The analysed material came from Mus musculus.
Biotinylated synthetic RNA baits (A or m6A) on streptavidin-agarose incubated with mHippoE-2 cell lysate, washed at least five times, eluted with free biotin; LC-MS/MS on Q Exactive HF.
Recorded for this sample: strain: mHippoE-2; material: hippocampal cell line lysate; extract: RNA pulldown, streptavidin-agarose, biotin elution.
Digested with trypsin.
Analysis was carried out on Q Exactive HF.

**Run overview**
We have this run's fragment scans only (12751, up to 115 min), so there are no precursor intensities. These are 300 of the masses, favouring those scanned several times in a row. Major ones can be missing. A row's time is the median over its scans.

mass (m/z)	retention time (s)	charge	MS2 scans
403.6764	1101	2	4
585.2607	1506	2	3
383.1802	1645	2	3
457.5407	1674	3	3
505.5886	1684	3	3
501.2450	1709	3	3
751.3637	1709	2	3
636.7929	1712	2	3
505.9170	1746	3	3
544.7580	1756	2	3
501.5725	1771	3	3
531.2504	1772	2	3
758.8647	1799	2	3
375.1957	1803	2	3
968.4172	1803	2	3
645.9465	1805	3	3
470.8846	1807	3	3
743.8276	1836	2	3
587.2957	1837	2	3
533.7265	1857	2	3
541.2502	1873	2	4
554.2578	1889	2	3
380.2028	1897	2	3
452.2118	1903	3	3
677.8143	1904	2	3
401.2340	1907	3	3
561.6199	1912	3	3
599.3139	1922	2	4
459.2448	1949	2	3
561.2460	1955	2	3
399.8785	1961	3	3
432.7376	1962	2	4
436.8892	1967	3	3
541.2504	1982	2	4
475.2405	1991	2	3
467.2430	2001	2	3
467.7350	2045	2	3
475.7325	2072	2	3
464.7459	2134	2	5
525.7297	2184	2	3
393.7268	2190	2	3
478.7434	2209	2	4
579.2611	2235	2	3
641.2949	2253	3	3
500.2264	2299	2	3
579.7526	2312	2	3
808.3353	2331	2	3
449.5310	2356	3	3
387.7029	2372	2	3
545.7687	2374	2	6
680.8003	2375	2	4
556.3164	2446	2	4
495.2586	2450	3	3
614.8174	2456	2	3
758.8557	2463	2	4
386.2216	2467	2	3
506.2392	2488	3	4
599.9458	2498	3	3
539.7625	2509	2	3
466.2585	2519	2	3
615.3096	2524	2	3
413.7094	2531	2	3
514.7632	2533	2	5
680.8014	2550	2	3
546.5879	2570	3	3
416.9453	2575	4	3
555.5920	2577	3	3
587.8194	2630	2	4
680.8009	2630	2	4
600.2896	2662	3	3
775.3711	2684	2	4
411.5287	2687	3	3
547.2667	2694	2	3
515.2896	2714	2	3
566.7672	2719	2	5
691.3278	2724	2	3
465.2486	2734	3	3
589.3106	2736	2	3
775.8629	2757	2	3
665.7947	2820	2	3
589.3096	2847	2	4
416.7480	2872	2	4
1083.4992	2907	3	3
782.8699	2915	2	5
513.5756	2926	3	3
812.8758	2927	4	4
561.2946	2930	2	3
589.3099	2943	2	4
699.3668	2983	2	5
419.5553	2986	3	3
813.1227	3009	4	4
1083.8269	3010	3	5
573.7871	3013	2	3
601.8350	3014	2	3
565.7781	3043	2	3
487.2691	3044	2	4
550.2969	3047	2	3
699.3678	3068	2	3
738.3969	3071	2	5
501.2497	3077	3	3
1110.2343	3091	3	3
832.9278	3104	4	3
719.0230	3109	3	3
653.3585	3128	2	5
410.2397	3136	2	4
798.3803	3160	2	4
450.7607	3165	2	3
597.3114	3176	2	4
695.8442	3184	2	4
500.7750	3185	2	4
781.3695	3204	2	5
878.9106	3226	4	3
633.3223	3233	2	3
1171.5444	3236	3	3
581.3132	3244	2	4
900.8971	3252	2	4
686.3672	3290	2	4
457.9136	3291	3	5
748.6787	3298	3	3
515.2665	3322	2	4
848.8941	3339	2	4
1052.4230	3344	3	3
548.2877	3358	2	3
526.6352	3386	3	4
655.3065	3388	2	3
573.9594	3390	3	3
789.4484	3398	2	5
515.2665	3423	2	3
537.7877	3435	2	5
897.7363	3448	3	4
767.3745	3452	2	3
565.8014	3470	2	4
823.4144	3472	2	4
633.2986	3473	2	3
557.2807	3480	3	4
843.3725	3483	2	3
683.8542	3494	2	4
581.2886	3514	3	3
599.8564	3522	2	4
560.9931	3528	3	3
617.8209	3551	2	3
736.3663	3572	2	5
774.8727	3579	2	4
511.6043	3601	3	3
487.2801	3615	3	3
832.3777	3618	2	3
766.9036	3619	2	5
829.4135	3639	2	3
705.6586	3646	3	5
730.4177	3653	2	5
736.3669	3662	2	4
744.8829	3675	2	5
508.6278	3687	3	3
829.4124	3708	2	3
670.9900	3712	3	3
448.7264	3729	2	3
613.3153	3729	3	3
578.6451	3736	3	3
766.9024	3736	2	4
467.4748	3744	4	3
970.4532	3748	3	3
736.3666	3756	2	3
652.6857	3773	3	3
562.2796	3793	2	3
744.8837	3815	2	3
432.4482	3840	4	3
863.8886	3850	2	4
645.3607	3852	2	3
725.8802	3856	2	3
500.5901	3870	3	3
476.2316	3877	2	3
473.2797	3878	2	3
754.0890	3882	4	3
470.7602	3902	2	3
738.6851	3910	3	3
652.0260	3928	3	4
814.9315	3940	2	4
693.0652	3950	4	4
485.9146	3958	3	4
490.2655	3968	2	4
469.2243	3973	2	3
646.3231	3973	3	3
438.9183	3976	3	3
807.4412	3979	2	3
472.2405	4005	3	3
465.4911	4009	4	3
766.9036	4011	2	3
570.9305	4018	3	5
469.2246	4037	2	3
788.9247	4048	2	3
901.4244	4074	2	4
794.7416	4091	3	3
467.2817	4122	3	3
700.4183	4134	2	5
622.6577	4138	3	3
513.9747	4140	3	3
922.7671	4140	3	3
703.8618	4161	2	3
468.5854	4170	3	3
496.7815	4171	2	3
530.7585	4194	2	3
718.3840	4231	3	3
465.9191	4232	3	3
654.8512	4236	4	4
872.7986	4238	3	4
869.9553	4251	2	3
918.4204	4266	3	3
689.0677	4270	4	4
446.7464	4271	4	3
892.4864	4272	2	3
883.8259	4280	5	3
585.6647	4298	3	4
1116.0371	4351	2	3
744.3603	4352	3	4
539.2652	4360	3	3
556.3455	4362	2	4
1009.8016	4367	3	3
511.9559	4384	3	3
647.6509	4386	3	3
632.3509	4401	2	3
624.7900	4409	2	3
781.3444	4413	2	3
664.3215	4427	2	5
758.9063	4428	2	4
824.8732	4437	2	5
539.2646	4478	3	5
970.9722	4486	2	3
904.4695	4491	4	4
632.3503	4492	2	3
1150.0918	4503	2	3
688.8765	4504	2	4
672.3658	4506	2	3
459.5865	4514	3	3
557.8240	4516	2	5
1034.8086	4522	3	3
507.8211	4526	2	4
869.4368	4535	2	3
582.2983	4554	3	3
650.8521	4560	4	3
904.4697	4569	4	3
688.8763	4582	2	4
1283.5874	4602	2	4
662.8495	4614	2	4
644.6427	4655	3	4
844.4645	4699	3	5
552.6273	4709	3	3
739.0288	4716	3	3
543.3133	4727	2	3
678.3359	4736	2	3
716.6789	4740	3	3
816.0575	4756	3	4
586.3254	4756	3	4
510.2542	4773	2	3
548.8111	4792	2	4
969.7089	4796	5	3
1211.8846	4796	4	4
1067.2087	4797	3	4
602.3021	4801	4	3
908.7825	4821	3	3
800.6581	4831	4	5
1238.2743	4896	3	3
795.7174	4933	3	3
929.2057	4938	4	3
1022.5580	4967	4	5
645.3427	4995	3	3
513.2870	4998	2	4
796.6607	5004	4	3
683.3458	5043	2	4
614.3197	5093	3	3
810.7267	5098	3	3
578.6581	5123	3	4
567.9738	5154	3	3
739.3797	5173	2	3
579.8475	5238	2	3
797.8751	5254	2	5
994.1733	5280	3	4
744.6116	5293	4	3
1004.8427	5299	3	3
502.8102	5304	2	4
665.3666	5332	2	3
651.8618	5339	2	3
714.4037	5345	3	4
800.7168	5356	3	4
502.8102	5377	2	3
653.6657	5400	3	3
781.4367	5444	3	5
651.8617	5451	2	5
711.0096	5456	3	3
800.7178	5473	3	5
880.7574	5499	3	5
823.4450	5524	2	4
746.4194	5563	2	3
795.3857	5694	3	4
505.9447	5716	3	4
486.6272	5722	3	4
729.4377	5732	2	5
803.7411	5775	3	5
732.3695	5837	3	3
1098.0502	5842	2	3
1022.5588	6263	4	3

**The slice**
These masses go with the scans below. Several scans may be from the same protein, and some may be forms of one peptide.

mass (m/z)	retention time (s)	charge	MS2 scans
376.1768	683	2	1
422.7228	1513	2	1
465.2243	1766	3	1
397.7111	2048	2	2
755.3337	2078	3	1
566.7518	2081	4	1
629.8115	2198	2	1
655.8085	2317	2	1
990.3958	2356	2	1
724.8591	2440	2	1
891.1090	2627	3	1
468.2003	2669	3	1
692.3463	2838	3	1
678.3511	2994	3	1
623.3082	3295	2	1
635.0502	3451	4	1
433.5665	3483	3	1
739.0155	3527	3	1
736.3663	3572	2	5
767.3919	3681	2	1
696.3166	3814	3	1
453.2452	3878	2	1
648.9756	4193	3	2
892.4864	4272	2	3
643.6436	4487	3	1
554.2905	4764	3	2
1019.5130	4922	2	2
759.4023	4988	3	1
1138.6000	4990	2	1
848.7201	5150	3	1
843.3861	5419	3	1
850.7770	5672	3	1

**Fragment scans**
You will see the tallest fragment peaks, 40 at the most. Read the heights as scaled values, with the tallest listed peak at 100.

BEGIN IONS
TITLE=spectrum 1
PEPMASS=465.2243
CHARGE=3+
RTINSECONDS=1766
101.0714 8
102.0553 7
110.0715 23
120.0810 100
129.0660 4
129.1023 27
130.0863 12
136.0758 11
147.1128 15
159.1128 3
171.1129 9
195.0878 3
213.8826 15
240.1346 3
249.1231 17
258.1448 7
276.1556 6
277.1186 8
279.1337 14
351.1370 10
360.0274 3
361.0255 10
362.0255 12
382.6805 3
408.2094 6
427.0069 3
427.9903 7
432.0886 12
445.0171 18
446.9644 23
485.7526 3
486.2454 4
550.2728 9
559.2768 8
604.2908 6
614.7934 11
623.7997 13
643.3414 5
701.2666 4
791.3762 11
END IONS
First choice: FEEQQKNDVEK
Assignment confidence: near certain
Protein: Zinc finger CCHC domain-containing protein 8 (Zcchc8, Q9CYA6)
Interpreted peaks:
101.0714	Q immonium
102.0553	E immonium
120.0810	F immonium
129.1023	y1-H2O
130.0863	y1-NH3
147.1128	y1
249.1231	a2
258.1448	y2-H2O
276.1556	y2
277.1186	b2
485.7526	y8-H2O^2
486.2454	y8-NH3^2
550.2728	y9-H2O^2
559.2768	y9^2
604.2908	y5
614.7934	y10-H2O^2
623.7997	y10^2

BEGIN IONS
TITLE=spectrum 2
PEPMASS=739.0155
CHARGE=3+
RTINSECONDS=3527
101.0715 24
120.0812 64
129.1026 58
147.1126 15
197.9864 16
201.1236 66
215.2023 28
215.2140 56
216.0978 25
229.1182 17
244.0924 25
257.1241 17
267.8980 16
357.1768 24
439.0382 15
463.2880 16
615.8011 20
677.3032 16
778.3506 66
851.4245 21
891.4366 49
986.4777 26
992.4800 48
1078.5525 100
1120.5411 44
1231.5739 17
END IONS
First choice: NEEDAGKM(+15.99)FVGGLSWDTSKK
Assignment confidence: very likely
Protein: Heterogeneous nuclear ribonucleoprotein A/B (Hnrnpab, Q99020)
Interpreted peaks:
120.0812	F immonium
129.1026	y1-H2O
147.1126	y1
216.0978	a2
244.0924	b2
463.2880	y4
851.4245	y7
986.4777	y18^2
1078.5525	y10

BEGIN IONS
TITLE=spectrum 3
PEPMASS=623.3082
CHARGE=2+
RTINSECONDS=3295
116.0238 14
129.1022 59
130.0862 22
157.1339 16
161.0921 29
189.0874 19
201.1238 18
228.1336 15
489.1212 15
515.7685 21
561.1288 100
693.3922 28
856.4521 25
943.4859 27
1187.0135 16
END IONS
First choice: TSNSYTAGGLFK
Assignment confidence: very likely
Protein: FERM domain-containing protein 4A (Frmd4a, Q8BIE6)
Interpreted peaks:
129.1022	y1-H2O
130.0862	y1-NH3
161.0921	a2
189.0874	b2
228.1336	int GGL
693.3922	y7
856.4521	y8
943.4859	y9

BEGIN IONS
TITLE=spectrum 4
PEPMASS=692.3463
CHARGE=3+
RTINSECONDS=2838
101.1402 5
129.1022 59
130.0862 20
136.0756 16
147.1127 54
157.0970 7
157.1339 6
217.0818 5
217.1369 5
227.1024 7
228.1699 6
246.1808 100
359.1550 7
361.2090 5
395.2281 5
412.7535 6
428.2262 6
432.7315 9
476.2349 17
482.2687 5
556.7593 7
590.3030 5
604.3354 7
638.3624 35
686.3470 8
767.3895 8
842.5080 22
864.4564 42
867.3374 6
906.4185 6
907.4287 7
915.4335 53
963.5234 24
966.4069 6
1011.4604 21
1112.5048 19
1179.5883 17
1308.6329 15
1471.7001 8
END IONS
First choice: SPSRPLPEVTDEYKN(+0.98)DVK
Assignment confidence: near certain
Protein: Lupus La protein homolog (Ssb, P32067)
Interpreted peaks:
129.1022	y1-H2O
130.0862	y1-NH3
136.0756	Y immonium
147.1127	y1
157.0970	a2
217.0818	int TD
227.1024	int PE
228.1699	y2-H2O
246.1808	y2
359.1550	int KN(+0.98)D
361.2090	y3
428.2262	b4
432.7315	b8^2
476.2349	y4
482.2687	b9^2
556.7593	y9^2
590.3030	b11^2
604.3354	y5
638.3624	b6
686.3470	parent-H2O^3
767.3895	y6
864.4564	b8
906.4185	b16-H2O^2
915.4335	b16^2
963.5234	b9
1011.4604	y8
1112.5048	y9
1179.5883	b11
1308.6329	b12
1471.7001	b13

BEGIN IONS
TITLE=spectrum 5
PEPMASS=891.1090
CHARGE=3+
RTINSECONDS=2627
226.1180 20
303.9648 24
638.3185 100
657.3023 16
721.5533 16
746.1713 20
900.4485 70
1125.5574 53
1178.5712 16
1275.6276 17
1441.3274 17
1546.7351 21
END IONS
First choice: RSPASSGSVAPQPSSPPSPAQAEPEPR
Assignment confidence: toss-up
Protein: DNA-binding protein SMUBP-2 (Ighmbp2, P40694), if the peptide is right
Interpreted peaks:
226.1180	int PQ
638.3185	y12^2
900.4485	b10
1125.5574	b12
1178.5712	y11
1275.6276	y12
1546.7351	y15

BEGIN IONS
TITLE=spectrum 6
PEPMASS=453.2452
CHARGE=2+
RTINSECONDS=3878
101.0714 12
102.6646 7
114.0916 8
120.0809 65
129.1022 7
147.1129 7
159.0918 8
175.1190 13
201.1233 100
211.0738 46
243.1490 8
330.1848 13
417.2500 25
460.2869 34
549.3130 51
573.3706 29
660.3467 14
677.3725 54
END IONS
First choice: no reliable match

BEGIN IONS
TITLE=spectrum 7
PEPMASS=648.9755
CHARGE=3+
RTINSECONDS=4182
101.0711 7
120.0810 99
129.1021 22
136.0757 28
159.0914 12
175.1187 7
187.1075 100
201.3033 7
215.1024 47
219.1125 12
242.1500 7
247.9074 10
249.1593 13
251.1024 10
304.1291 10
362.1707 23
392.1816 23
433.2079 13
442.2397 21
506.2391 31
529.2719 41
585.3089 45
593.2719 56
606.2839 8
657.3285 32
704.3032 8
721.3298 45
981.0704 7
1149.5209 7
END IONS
First choice: DVFASYLNSNIQSPSM(+15.99)R
Assignment confidence: near certain
Protein: Zinc finger CCHC domain-containing protein 8 (Zcchc8, Q9CYA6)
Interpreted peaks:
101.0711	Q immonium
120.0810	F immonium
136.0757	Y immonium
175.1187	y1
187.1075	a2
215.1024	b2
219.1125	int FA
242.1500	int IQ
251.1024	int SY
362.1707	b3
433.2079	b4
442.2397	y4-CH4SO
506.2391	y4
529.2719	y5-CH4SO
593.2719	y5
657.3285	y6-CH4SO
704.3032	y6-NH3
721.3298	y6
1149.5209	y10

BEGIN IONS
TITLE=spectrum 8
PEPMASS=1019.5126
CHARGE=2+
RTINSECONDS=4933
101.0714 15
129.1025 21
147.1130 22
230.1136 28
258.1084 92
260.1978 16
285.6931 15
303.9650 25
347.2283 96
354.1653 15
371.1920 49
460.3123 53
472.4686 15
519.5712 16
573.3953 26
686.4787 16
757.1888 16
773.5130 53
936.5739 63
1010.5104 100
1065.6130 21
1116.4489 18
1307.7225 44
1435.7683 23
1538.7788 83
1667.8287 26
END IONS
First choice: unknown

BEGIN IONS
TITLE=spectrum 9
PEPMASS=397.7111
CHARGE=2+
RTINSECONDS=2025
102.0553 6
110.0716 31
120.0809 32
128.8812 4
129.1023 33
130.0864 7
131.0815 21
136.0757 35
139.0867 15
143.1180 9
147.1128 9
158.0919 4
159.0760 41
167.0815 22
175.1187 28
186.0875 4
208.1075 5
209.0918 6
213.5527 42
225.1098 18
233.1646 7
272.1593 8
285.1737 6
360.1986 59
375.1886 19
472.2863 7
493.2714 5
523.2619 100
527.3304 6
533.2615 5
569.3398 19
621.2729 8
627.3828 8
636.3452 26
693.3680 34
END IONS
First choice: TGLYGQR
Assignment confidence: near certain
Protein: DNA-binding protein SMUBP-2 (Ighmbp2, P40694)
Interpreted peaks:
131.0815	a2
136.0757	Y immonium
158.0919	y1-NH3
159.0760	b2
175.1187	y1
186.0875	int GQ
272.1593	b3
360.1986	y3
523.2619	y4
636.3452	y5
693.3680	y6

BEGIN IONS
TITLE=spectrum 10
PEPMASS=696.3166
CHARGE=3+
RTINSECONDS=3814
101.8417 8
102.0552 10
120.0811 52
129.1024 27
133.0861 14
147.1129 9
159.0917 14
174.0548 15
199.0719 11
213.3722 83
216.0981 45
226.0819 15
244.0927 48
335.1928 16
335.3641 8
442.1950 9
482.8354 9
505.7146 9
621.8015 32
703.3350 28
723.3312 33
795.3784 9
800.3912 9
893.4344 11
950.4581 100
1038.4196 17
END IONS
Relative to scan 2, the neutral mass is about 128.10 Da lighter. The peaks in common include scan 2's b2 and y1. Moved by the same mass: that scan's y4 to 335.1928 (y3 here), y7 to 723.3312 (y6 here), y10 to 950.4581 (y9 here).
First choice: NEEDAGKM(+15.99)FVGGLSWDTSK
Assignment confidence: very likely
Protein: Heterogeneous nuclear ribonucleoprotein A/B (Hnrnpab, Q99020)
Interpreted peaks:
102.0552	E immonium
120.0811	F immonium
129.1024	y1-H2O
147.1129	y1
216.0981	a2
226.0819	b2-H2O
244.0927	b2
335.1928	y3
723.3312	y6
800.3912	y15^2
893.4344	y8
950.4581	y9
1038.4196	b9

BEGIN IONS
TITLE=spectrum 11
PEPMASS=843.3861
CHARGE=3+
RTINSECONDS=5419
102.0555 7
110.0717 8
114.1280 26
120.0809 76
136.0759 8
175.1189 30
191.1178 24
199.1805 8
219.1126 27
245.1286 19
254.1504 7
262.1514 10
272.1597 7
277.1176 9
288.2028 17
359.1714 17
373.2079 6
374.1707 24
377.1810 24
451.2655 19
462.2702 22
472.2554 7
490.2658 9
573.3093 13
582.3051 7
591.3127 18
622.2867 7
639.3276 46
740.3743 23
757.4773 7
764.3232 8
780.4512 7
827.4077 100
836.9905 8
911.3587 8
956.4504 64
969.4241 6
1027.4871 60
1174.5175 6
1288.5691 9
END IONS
First choice: FATGITPFEFENM(+15.99)AESTGMYLR
Assignment confidence: near certain
Protein: Zinc finger CCHC domain-containing protein 8 (Zcchc8, Q9CYA6)
Interpreted peaks:
102.0555	E immonium
120.0809	F immonium
136.0759	Y immonium
175.1189	y1
191.1178	a2
219.1126	b2
245.1286	int PF
254.1504	int TGI-H2O
272.1597	int TGI
277.1176	int FE
288.2028	y2
359.1714	b4-H2O
373.2079	int TGIT
374.1707	int PFE
377.1810	b4
451.2655	y3
462.2702	a5
472.2554	b5-H2O
490.2658	b5
582.3051	y4
591.3127	b6
639.3276	y5
740.3743	y6
764.3232	int PFEFEN
827.4077	y7
956.4504	y8
969.4241	y16^2
1027.4871	y9
1174.5175	y10
1288.5691	y11

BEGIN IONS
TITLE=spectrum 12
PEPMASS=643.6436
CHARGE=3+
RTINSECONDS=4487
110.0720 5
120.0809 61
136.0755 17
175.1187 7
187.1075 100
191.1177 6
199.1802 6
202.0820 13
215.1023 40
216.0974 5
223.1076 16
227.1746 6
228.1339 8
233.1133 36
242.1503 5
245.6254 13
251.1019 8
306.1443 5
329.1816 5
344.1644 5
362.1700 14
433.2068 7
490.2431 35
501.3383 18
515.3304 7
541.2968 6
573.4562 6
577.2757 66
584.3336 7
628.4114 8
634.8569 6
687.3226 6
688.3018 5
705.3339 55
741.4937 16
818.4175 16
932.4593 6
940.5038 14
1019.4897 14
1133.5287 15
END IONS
Compared with scan 7, this peptide measures about 16.00 Da lighter. Recurring here: that scan's b2, b3, b4 and y1. Moved by the same mass: scan 7's y4 to 490.2431, y5 to 577.2757, y6 to 705.3339, y10 to 1133.5287.
First choice: DVFASYLNSNIQSPSMR
Assignment confidence: near certain
Protein: Zinc finger CCHC domain-containing protein 8 (Zcchc8, Q9CYA6)
Interpreted peaks:
120.0809	F immonium
136.0755	Y immonium
175.1187	y1
187.1075	a2
202.0820	int NS
215.1023	b2
216.0974	int QS
223.1076	int SY-CO
228.1339	int LN
242.1503	int IQ
245.6254	y4^2
251.1019	int SY
306.1443	int FAS
329.1816	int IQS
362.1700	b3
433.2068	b4
490.2431	y4
577.2757	y5
687.3226	y6-H2O
688.3018	y6-NH3
705.3339	y6
818.4175	y7
932.4593	y8
1019.4897	y9
1133.5287	y10

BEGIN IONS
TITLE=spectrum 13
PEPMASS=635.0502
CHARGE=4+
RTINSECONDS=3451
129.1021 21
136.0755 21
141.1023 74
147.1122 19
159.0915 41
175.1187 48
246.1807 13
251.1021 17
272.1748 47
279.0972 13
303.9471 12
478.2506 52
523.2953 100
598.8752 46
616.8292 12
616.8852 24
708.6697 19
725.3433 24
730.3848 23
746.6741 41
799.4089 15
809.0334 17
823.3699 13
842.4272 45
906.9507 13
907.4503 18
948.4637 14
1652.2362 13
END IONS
First choice: IWDYM(+15.99)ESHDIADFPRPVHHR
Assignment confidence: very likely
Protein: Methenyltetrahydrofolate synthase domain-containing protein (Mthfsd, Q3URQ7)
Interpreted peaks:
136.0755	Y immonium
159.0915	W immonium
175.1187	y1
251.1021	int DY-CO
272.1748	a2
279.0972	int DY
523.2953	y8^2
730.3848	y12^2
746.6741	y18^3
842.4272	y14^2
906.9507	y15^2
907.4503	y15^2 13C

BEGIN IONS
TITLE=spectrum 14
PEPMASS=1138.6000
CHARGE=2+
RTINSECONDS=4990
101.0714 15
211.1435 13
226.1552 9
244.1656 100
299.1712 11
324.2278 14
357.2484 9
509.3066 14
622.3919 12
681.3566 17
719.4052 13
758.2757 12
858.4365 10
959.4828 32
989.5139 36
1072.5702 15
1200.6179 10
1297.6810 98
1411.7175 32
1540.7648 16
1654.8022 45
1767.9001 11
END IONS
First choice: LGQPLLNENPQLTEGWEIPK
Assignment confidence: near certain
Protein: Zinc finger CCHC domain-containing protein 8 (Zcchc8, Q9CYA6)
Interpreted peaks:
101.0714	Q immonium
211.1435	int PL
226.1552	y2-H2O
244.1656	y2
299.1712	b3
324.2278	int PLL
357.2484	y3
509.3066	b5
622.3919	b6
681.3566	int PLLNEN
719.4052	b7-NH3
858.4365	y7
959.4828	y8
989.5139	y17^2
1072.5702	y9
1200.6179	y10
1297.6810	y11
1411.7175	y12
1540.7648	y13
1654.8022	y14
1767.9001	y15

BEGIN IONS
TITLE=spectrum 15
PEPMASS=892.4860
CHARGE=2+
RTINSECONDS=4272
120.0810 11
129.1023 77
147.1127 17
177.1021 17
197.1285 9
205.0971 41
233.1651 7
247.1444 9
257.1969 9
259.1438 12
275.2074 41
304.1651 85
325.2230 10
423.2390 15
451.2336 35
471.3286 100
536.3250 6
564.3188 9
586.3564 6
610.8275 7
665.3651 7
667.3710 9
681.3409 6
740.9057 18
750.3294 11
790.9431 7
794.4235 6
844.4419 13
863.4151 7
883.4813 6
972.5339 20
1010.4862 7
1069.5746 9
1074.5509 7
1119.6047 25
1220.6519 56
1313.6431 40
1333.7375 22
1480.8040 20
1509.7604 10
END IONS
First choice: GFVFITFKEEDPVKK
Assignment confidence: near certain
Protein: Heterogeneous nuclear ribonucleoprotein A/B (Hnrnpab, Q99020)
Interpreted peaks:
120.0810	F immonium
129.1023	y1-H2O
147.1127	y1
177.1021	a2
197.1285	int PV
205.0971	b2
247.1444	int FV
257.1969	y2-H2O
275.2074	y2
304.1651	b3
325.2230	int PVK
423.2390	a4
451.2336	b4
471.3286	y4
536.3250	a5
564.3188	b5
586.3564	y5
610.8275	y10^2
665.3651	b6
667.3710	y11^2
740.9057	y12^2
794.4235	b7-H2O
844.4419	y7
883.4813	parent-H2O^2
972.5339	y8
1069.5746	b9
1119.6047	y9
1220.6519	y10
1313.6431	b11
1333.7375	y11
1480.8040	y12
1509.7604	b13

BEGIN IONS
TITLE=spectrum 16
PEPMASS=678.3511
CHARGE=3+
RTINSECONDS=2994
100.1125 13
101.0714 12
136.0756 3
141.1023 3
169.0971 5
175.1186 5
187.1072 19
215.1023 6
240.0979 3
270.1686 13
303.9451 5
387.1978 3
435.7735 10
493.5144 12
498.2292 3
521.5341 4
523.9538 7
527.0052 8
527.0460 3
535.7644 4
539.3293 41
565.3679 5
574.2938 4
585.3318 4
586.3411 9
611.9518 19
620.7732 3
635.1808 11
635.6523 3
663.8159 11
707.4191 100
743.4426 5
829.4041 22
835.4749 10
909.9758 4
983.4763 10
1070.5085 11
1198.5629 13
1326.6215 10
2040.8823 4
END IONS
First choice: DVTLRDEPGSQQPAPGPIR
Assignment confidence: near certain
Protein: Methenyltetrahydrofolate synthase domain-containing protein (Mthfsd, Q3URQ7)
Interpreted peaks:
101.0714	Q immonium
141.1023	int PA-CO
169.0971	int PA
175.1186	y1
187.1072	a2
215.1023	b2
270.1686	y5^2
498.2292	int RDEP
539.3293	y5
585.3318	b5
663.8159	b12^2
707.4191	y7
829.4041	b7
835.4749	y8
909.9758	y17^2
983.4763	b9
1070.5085	b10
1198.5629	b11
1326.6215	b12

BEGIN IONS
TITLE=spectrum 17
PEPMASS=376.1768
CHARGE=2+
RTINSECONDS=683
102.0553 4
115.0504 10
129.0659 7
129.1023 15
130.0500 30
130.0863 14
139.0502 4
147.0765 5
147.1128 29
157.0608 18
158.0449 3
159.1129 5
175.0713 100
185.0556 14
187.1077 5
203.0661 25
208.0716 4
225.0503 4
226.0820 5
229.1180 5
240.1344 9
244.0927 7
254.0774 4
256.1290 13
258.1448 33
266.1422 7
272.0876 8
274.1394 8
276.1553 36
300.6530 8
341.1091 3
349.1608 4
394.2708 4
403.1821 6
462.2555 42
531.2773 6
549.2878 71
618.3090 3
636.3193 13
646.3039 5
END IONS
First choice: DSSSVEK
Assignment confidence: near certain
Protein: Heterogeneous nuclear ribonucleoprotein A/B (Hnrnpab, Q99020)
Interpreted peaks:
102.0553	E immonium
129.1023	y1-H2O
130.0863	y1-NH3
147.1128	y1
159.1129	int SV-CO
175.0713	a2
185.0556	b2-H2O
187.1077	int SV
203.0661	b2
229.1180	int VE
256.1290	int SSV-H2O
258.1448	y2-H2O
266.1422	y5-H2O^2
272.0876	b3-H2O
274.1394	int SSV
276.1553	y2
403.1821	int SSVE
462.2555	y4
531.2773	y5-H2O
549.2878	y5
618.3090	y6-H2O
636.3193	y6

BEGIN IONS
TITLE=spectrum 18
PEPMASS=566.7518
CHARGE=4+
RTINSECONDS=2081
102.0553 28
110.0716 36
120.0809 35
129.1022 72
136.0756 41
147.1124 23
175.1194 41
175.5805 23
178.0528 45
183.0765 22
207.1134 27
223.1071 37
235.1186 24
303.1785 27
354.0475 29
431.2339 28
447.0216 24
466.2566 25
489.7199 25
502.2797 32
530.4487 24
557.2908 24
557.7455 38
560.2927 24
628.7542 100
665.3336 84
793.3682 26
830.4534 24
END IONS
First choice: RKEYM(+15.99)DAC(+57.02)GEASGQSFQQR
Assignment confidence: very likely
Protein: Zinc finger CCHC domain-containing protein 8 (Zcchc8, Q9CYA6)
Interpreted peaks:
102.0553	E immonium
120.0809	F immonium
136.0756	Y immonium
175.1194	y1
303.1785	y2
431.2339	y3
560.2927	b4-NH3
628.7542	b10^2
665.3336	y5

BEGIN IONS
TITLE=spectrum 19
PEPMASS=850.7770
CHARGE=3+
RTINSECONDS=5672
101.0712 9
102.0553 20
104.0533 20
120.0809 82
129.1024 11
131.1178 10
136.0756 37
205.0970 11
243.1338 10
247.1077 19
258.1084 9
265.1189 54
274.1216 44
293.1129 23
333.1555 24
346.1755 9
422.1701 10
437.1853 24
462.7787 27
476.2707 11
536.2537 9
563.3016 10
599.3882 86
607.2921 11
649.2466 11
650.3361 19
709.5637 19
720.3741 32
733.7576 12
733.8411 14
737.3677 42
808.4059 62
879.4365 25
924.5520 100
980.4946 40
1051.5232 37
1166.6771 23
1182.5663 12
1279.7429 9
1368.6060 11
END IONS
First choice: EYFGQFGEIEAIELPIDPKLNK
Assignment confidence: toss-up
Protein: Heterogeneous nuclear ribonucleoprotein A/B (Hnrnpab, Q99020), if the peptide is right
Interpreted peaks:
101.0712	Q immonium
102.0553	a1
120.0809	F immonium
129.1024	y1-H2O
136.0756	Y immonium
205.0970	int FG
243.1338	int EI
265.1189	a2
293.1129	b2
333.1555	int FGQ
422.1701	b3-H2O
462.7787	y8^2
599.3882	y5
924.5520	y8
1166.6771	y10
Probable second peptide in the scan: LC(+57.02)YVALDFEQEMATAASSSSLEK/3 at m/z 850.73, with b2 274.1216, b3 437.1853, y4 476.2707, b4 536.2537, y5 563.3016, b5 607.2921, y6 650.3361, b6 720.3741, y7 737.3677, y8 808.4059, y9 879.4365, y10 980.4946, y11 1051.5232, y12 1182.5663, b11 1368.6060

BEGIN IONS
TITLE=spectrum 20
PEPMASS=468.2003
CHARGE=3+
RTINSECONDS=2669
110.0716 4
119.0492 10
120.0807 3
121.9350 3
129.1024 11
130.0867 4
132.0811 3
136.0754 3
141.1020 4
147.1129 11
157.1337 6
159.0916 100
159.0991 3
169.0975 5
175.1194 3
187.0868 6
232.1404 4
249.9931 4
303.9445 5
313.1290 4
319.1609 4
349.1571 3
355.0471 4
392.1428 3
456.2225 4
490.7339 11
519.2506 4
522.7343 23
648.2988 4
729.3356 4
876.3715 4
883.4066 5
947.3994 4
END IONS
First choice: DGWPAM(+15.99)C(+57.02)IHGDK
Assignment confidence: near certain
Protein: Probable ATP-dependent RNA helicase DDX17 (Ddx17, Q501J6)
Interpreted peaks:
110.0716	H immonium
129.1024	y1-H2O
130.0867	y1-NH3
141.1020	int PA-CO
147.1129	y1
159.0916	W immonium
169.0975	int PA
319.1609	y3
456.2225	y4
490.7339	y9-CH4SO^2
522.7343	y9^2
729.3356	y6
876.3715	y7
883.4066	y8-CH4SO
947.3994	y8

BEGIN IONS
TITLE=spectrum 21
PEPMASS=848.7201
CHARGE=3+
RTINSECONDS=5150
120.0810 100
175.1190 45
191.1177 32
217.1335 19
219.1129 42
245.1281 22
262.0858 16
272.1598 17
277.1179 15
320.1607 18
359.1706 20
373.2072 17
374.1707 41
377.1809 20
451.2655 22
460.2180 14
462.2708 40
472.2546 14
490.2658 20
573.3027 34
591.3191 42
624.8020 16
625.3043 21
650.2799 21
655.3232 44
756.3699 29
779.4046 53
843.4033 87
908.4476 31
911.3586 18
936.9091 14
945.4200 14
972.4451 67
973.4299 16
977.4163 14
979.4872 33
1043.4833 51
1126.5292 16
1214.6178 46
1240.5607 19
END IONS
Compared with scan 11, this peptide measures about 16.00 Da heavier. Shared peaks include that scan's b2, b4, b5, b6, y1 and y3. Shifted by that mass: scan 11's y5 to 655.3232, y6 to 756.3699, y7 to 843.4033, y8 to 972.4451, y9 to 1043.4833.
First choice: FATGITPFEFENM(+15.99)AESTGM(+15.99)YLR
Assignment confidence: near certain
Protein: Zinc finger CCHC domain-containing protein 8 (Zcchc8, Q9CYA6)
Interpreted peaks:
120.0810	F immonium
175.1190	y1
191.1177	a2
217.1335	int PF-CO
219.1129	b2
245.1281	int PF
262.0858	int NM(+15.99)
272.1598	int TGI
277.1179	int FE
320.1607	b3
359.1706	b4-H2O
373.2072	int TGIT
374.1707	int PFE
377.1809	b4
451.2655	y3
462.2708	a5
472.2546	b5-H2O
490.2658	b5
573.3027	b6-H2O
591.3191	b6
650.2799	int PFEFE
655.3232	y5
756.3699	y6
779.4046	y7-CH4SO
843.4033	y7
908.4476	y8-CH4SO
945.4200	y16-CH4SO^2
972.4451	y8
977.4163	y16^2
979.4872	y9-CH4SO
1043.4833	y9
1240.5607	y11-CH4SO

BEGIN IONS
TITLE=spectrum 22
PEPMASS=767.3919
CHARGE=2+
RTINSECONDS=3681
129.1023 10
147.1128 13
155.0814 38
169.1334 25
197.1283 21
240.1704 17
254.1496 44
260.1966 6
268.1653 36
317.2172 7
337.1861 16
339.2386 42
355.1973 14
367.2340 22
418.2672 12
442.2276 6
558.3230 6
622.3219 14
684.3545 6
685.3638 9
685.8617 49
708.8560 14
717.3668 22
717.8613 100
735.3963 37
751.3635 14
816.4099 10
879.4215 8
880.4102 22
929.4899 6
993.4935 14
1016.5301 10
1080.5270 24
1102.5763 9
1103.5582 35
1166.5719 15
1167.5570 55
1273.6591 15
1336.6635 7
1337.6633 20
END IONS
First choice: unassigned
Seems to contain ions of: VPGISSIEQGM(+15.99)TGLK/2 at m/z 766.90, with y1 147.1128, b2 197.1283, b3 254.1496, y2 260.1966, y3 317.2172, b4 367.2340, y4 418.2672, y6 622.3219, y8 879.4215, y11 1166.5719

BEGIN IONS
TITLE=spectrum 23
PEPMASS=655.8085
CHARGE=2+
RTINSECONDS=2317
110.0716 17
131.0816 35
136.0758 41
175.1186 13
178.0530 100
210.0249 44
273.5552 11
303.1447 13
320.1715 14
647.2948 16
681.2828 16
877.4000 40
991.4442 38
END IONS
First choice: YRNPVSQC(+57.02)MR
Assignment confidence: very likely
Protein: TAR DNA-binding protein 43 (Tardbp, Q921F2)
Interpreted peaks:
136.0758	Y immonium
175.1186	y1
303.1447	b2-NH3
320.1715	b2
647.2948	parent-NH3^2
681.2828	y5
877.4000	y7
991.4442	y8

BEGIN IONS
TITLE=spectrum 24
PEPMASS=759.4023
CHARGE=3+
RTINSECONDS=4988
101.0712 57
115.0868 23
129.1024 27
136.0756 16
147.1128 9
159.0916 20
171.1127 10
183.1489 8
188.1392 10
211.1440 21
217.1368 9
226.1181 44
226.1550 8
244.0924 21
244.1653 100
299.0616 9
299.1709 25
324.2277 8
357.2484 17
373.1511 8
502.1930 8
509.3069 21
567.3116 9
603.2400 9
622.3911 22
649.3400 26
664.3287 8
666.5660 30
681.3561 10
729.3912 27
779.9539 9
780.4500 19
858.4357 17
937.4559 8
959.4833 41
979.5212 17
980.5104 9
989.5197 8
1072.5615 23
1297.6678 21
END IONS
The same neutral mass as scan 14, in a different charge state and at about the same time. Shared peaks include that scan's b6, y2, y3, y7, y8, y9, y11 and y17^2.
First choice: LGQPLLNENPQLTEGWEIPK
Assignment confidence: near certain
Protein: Zinc finger CCHC domain-containing protein 8 (Zcchc8, Q9CYA6)
Interpreted peaks:
101.0712	Q immonium
129.1024	y1-H2O
147.1128	y1
159.0916	W immonium
171.1127	b2
183.1489	int PL-CO
211.1440	int PL
226.1181	int QP
226.1550	y2-H2O
244.0924	int NE
244.1653	y2
299.1709	b3
324.2277	int PLL
357.2484	y3
373.1511	int EGW
502.1930	int EGWE
509.3069	b5
567.3116	int PLLNE
622.3911	b6
649.3400	y11^2
681.3561	int PLLNEN
729.3912	y6
858.4357	y7
959.4833	y8
979.5212	b9
980.5104	y17-H2O^2
989.5197	y17^2
1072.5615	y9
1297.6678	y11

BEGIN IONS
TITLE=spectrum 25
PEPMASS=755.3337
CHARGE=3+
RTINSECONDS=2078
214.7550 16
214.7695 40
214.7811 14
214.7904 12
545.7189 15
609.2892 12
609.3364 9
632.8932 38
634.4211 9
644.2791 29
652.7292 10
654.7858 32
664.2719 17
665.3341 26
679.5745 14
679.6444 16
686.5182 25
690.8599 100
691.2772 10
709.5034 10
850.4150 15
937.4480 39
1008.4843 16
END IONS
First choice: RKEYM(+15.99)DAC(+57.02)GEASGQSFQQR
Assignment confidence: toss-up
Protein: Zinc finger CCHC domain-containing protein 8 (Zcchc8, Q9CYA6), if the peptide is right
Interpreted peaks:
664.2719	b11^2
665.3341	y5
850.4150	y7
937.4480	y8
1008.4843	y9

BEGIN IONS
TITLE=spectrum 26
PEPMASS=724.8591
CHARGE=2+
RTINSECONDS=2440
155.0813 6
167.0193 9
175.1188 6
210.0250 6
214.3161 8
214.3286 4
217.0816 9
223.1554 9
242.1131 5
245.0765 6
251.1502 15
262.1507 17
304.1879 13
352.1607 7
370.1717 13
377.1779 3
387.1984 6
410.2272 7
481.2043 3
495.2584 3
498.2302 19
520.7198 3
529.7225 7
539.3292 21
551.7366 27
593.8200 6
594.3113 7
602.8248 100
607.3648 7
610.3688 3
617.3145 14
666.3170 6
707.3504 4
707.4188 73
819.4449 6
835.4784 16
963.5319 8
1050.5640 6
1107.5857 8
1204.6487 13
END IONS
Relative to scan 16, the neutral mass is about 584.33 Da lighter. The peaks in common include that scan's y1, y5, y7 and y8. Shifted by that mass: scan 16's b7 to 245.0765 (b2 here).
First choice: DEPGSQQPAPGPIR
Assignment confidence: near certain
Protein: Methenyltetrahydrofolate synthase domain-containing protein (Mthfsd, Q3URQ7)
Interpreted peaks:
155.0813	int PG
175.1188	y1
217.0816	a2
242.1131	int PGS
245.0765	b2
370.1717	int PGSQ
498.2302	int PGSQQ
539.3292	y5
593.8200	y12-H2O^2
594.3113	y12-NH3^2
602.8248	y12^2
610.3688	y6
707.4188	y7
835.4784	y8
963.5319	y9
1050.5640	y10
1107.5857	y11
1204.6487	y12

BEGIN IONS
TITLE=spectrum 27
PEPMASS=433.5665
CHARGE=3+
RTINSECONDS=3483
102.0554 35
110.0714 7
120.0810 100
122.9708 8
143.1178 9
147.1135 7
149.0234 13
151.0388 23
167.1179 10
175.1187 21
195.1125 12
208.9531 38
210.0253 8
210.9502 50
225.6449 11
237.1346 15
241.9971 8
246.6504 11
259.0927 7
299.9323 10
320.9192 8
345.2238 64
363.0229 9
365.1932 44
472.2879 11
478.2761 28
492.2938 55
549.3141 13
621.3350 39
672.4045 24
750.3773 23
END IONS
First choice: VHQLAEEFGLR
Assignment confidence: near certain
Protein: DNA-binding protein SMUBP-2 (Ighmbp2, P40694)
Interpreted peaks:
102.0554	E immonium
110.0714	H immonium
120.0810	F immonium
175.1187	y1
237.1346	b2
246.6504	y4^2
259.0927	int EE
345.2238	y3
365.1932	b3
478.2761	b4
492.2938	y4
549.3141	b5
621.3350	y5
750.3773	y6

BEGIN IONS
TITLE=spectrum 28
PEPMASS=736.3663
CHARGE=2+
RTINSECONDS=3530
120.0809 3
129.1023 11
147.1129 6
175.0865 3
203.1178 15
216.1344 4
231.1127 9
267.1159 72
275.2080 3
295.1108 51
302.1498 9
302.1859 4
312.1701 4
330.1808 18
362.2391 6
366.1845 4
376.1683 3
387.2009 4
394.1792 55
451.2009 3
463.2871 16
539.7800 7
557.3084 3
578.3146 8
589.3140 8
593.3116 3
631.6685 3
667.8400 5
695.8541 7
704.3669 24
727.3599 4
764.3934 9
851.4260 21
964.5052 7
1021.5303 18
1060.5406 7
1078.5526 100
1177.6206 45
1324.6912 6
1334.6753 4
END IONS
Against scan 2, the neutral mass is about 743.31 Da lighter. Recurring here: that scan's y1, y4, y7 and y10.
First choice: M(+15.99)FVGGLSWDTSKK
Assignment confidence: near certain
Protein: Heterogeneous nuclear ribonucleoprotein A/B (Hnrnpab, Q99020)
Interpreted peaks:
120.0809	F immonium
129.1023	y1-H2O
147.1129	y1
216.1344	int SK
231.1127	b2-CH4SO
267.1159	a2
275.2080	y2
295.1108	b2
330.1808	b3-CH4SO
362.2391	y3
366.1845	a3
376.1683	b3-H2O
387.2009	b4-CH4SO
394.1792	b3
451.2009	b4
463.2871	y4
539.7800	y10^2
557.3084	b6-CH4SO
578.3146	y5
589.3140	y11^2
704.3669	parent-CH4SO^2
727.3599	parent-H2O^2
764.3934	y6
851.4260	y7
964.5052	y8
1021.5303	y9
1060.5406	y10-H2O
1078.5526	y10
1177.6206	y11
1324.6912	y12

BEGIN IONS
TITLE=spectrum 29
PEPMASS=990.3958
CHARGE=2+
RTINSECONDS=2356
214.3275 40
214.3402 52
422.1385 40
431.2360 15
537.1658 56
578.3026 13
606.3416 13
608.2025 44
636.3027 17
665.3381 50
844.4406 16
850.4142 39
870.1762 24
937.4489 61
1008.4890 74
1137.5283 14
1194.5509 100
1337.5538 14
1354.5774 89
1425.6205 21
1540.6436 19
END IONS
First choice: EYM(+15.99)DAC(+57.02)GEASGQSFQQR
Assignment confidence: near certain
Protein: Zinc finger CCHC domain-containing protein 8 (Zcchc8, Q9CYA6)
Interpreted peaks:
422.1385	b3-H2O
431.2360	y3
537.1658	b4-H2O
578.3026	y4
608.2025	b5-H2O
665.3381	y5
850.4142	y7
937.4489	y8
1008.4890	y9
1137.5283	y10
1194.5509	y11
1337.5538	y12-NH3
1354.5774	y12
1425.6205	y13
1540.6436	y14

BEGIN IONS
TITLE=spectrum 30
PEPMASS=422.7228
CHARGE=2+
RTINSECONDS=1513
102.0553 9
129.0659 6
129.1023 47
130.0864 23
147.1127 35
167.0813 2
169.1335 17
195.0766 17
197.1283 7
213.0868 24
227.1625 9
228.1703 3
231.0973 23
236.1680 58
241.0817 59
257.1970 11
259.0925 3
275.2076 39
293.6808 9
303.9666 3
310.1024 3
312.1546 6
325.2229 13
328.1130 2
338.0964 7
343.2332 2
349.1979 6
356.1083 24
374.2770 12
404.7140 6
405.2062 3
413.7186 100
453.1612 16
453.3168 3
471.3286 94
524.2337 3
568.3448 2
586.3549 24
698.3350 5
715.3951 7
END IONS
Against scan 15, the neutral mass is about 939.53 Da lighter. Shared peaks include that scan's y1, y2, y4 and y5.
First choice: EEDPVKK
Assignment confidence: near certain
Protein: Heterogeneous nuclear ribonucleoprotein A/B (Hnrnpab, Q99020)
Interpreted peaks:
102.0553	a1
129.1023	y1-H2O
130.0864	y1-NH3
147.1127	y1
169.1335	int PV-CO
197.1283	int PV
213.0868	int DP
228.1703	int VK
231.0973	a2
236.1680	y4^2
241.0817	b2-H2O
257.1970	y2-H2O
259.0925	b2
275.2076	y2
293.6808	y5^2
312.1546	int DPV
325.2229	int PVK
349.1979	y6-H2O^2
356.1083	b3-H2O
374.2770	y3
413.7186	parent-H2O^2
453.1612	b4-H2O
453.3168	y4-H2O
471.3286	y4
568.3448	y5-H2O
586.3549	y5
698.3350	b6
715.3951	y6

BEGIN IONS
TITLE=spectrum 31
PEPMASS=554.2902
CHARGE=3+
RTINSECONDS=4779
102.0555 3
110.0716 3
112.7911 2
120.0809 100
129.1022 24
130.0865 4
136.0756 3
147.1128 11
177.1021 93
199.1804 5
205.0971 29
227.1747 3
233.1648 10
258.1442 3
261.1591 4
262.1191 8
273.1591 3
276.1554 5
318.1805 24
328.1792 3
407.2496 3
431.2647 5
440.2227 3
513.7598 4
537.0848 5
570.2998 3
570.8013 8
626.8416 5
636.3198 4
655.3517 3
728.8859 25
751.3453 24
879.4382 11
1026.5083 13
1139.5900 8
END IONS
Relative to scan 17, this peptide measures about 909.51 Da heavier. Shared peaks include scan 17's y1, y2 and y6.
First choice: GFGFILFKDSSSVEK
Assignment confidence: near certain
Protein: Heterogeneous nuclear ribonucleoprotein A/B (Hnrnpab, Q99020)
Interpreted peaks:
102.0555	E immonium
120.0809	F immonium
129.1022	y1-H2O
130.0865	y1-NH3
147.1128	y1
177.1021	a2
199.1804	int IL-CO
205.0971	b2
227.1747	int IL
233.1648	int FI-CO
258.1442	y2-H2O
261.1591	int FI
262.1191	b3
276.1554	y2
318.1805	int GFI
431.2647	int GFIL
440.2227	y8^2
513.7598	y9^2
570.2998	y10^2
626.8416	y11^2
636.3198	y6
728.8859	y13^2
751.3453	y7
879.4382	y8
1026.5083	y9
1139.5900	y10

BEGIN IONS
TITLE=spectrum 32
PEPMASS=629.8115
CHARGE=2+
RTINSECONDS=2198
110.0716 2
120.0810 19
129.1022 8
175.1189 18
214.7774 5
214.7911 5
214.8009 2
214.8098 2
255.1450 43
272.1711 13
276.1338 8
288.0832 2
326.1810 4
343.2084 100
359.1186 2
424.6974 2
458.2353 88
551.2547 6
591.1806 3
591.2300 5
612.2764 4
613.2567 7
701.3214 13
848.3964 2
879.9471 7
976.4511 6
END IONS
First choice: no confident match

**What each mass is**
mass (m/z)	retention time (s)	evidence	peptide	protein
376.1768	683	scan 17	DSSSVEK	Hnrnpab
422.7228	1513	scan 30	EEDPVKK	Hnrnpab
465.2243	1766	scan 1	FEEQQKNDVEK	Zcchc8
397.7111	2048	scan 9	TGLYGQR	Ighmbp2
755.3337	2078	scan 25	RKEYM(+15.99)DAC(+57.02)GEASGQSFQQR (uncertain)	Zcchc8, if the peptide is right
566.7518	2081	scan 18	RKEYM(+15.99)DAC(+57.02)GEASGQSFQQR	Zcchc8
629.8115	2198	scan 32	not assigned	-
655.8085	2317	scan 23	YRNPVSQC(+57.02)MR	Tardbp
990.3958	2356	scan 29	EYM(+15.99)DAC(+57.02)GEASGQSFQQR	Zcchc8
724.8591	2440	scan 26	DEPGSQQPAPGPIR	Mthfsd
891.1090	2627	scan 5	RSPASSGSVAPQPSSPPSPAQAEPEPR (uncertain)	Ighmbp2, if the peptide is right
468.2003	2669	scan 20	DGWPAM(+15.99)C(+57.02)IHGDK	Ddx17
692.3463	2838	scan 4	SPSRPLPEVTDEYKN(+0.98)DVK	Ssb
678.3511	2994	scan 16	DVTLRDEPGSQQPAPGPIR	Mthfsd
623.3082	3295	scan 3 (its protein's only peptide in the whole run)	TSNSYTAGGLFK	Frmd4a (rests on one peptide)
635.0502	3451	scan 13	IWDYM(+15.99)ESHDIADFPRPVHHR	Mthfsd
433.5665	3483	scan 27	VHQLAEEFGLR	Ighmbp2
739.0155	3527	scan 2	NEEDAGKM(+15.99)FVGGLSWDTSKK	Hnrnpab
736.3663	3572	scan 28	M(+15.99)FVGGLSWDTSKK	Hnrnpab
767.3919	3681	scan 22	not assigned	-
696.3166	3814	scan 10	NEEDAGKM(+15.99)FVGGLSWDTSK	Hnrnpab
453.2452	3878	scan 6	not assigned	-
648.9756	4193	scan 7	DVFASYLNSNIQSPSM(+15.99)R	Zcchc8
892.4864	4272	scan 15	GFVFITFKEEDPVKK	Hnrnpab
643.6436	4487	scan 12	DVFASYLNSNIQSPSMR	Zcchc8
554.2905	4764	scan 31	GFGFILFKDSSSVEK	Hnrnpab
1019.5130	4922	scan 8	not assigned	-
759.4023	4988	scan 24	LGQPLLNENPQLTEGWEIPK	Zcchc8
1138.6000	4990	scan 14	LGQPLLNENPQLTEGWEIPK	Zcchc8
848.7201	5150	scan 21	FATGITPFEFENM(+15.99)AESTGM(+15.99)YLR	Zcchc8
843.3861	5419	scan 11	FATGITPFEFENM(+15.99)AESTGMYLR	Zcchc8
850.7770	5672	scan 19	EYFGQFGEIEAIELPIDPKLNK (uncertain)	Hnrnpab, if the peptide is right

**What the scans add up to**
- Scans 1, 7, 11, 12, 14, 18, 21, 24 and 29: 6 peptides of Zinc finger CCHC domain-containing protein 8 (Zcchc8, Q9CYA6). These scans cover residues 126-136, 186-205, 258-276, 399-415 and 668-689 of its 709 residues. Scan 25 may belong here too.
- Scans 2, 10, 15, 17, 28, 30 and 31: 7 peptides of Heterogeneous nuclear ribonucleoprotein A/B (Hnrnpab, Q99020). These scans cover residues 70-89, 117-131 and 201-215 of its 285 residues. Scan 19 may belong here too.
- Scans 9 and 27: 2 peptides of DNA-binding protein SMUBP-2 (Ighmbp2, P40694). These scans cover residues 57-63 and 756-766 of its 993 residues. Scan 5 may belong here too.
- Scans 13, 16 and 26: 3 peptides of Methenyltetrahydrofolate synthase domain-containing protein (Mthfsd, Q3URQ7). These scans cover residues 16-35 and 251-269 of its 372 residues.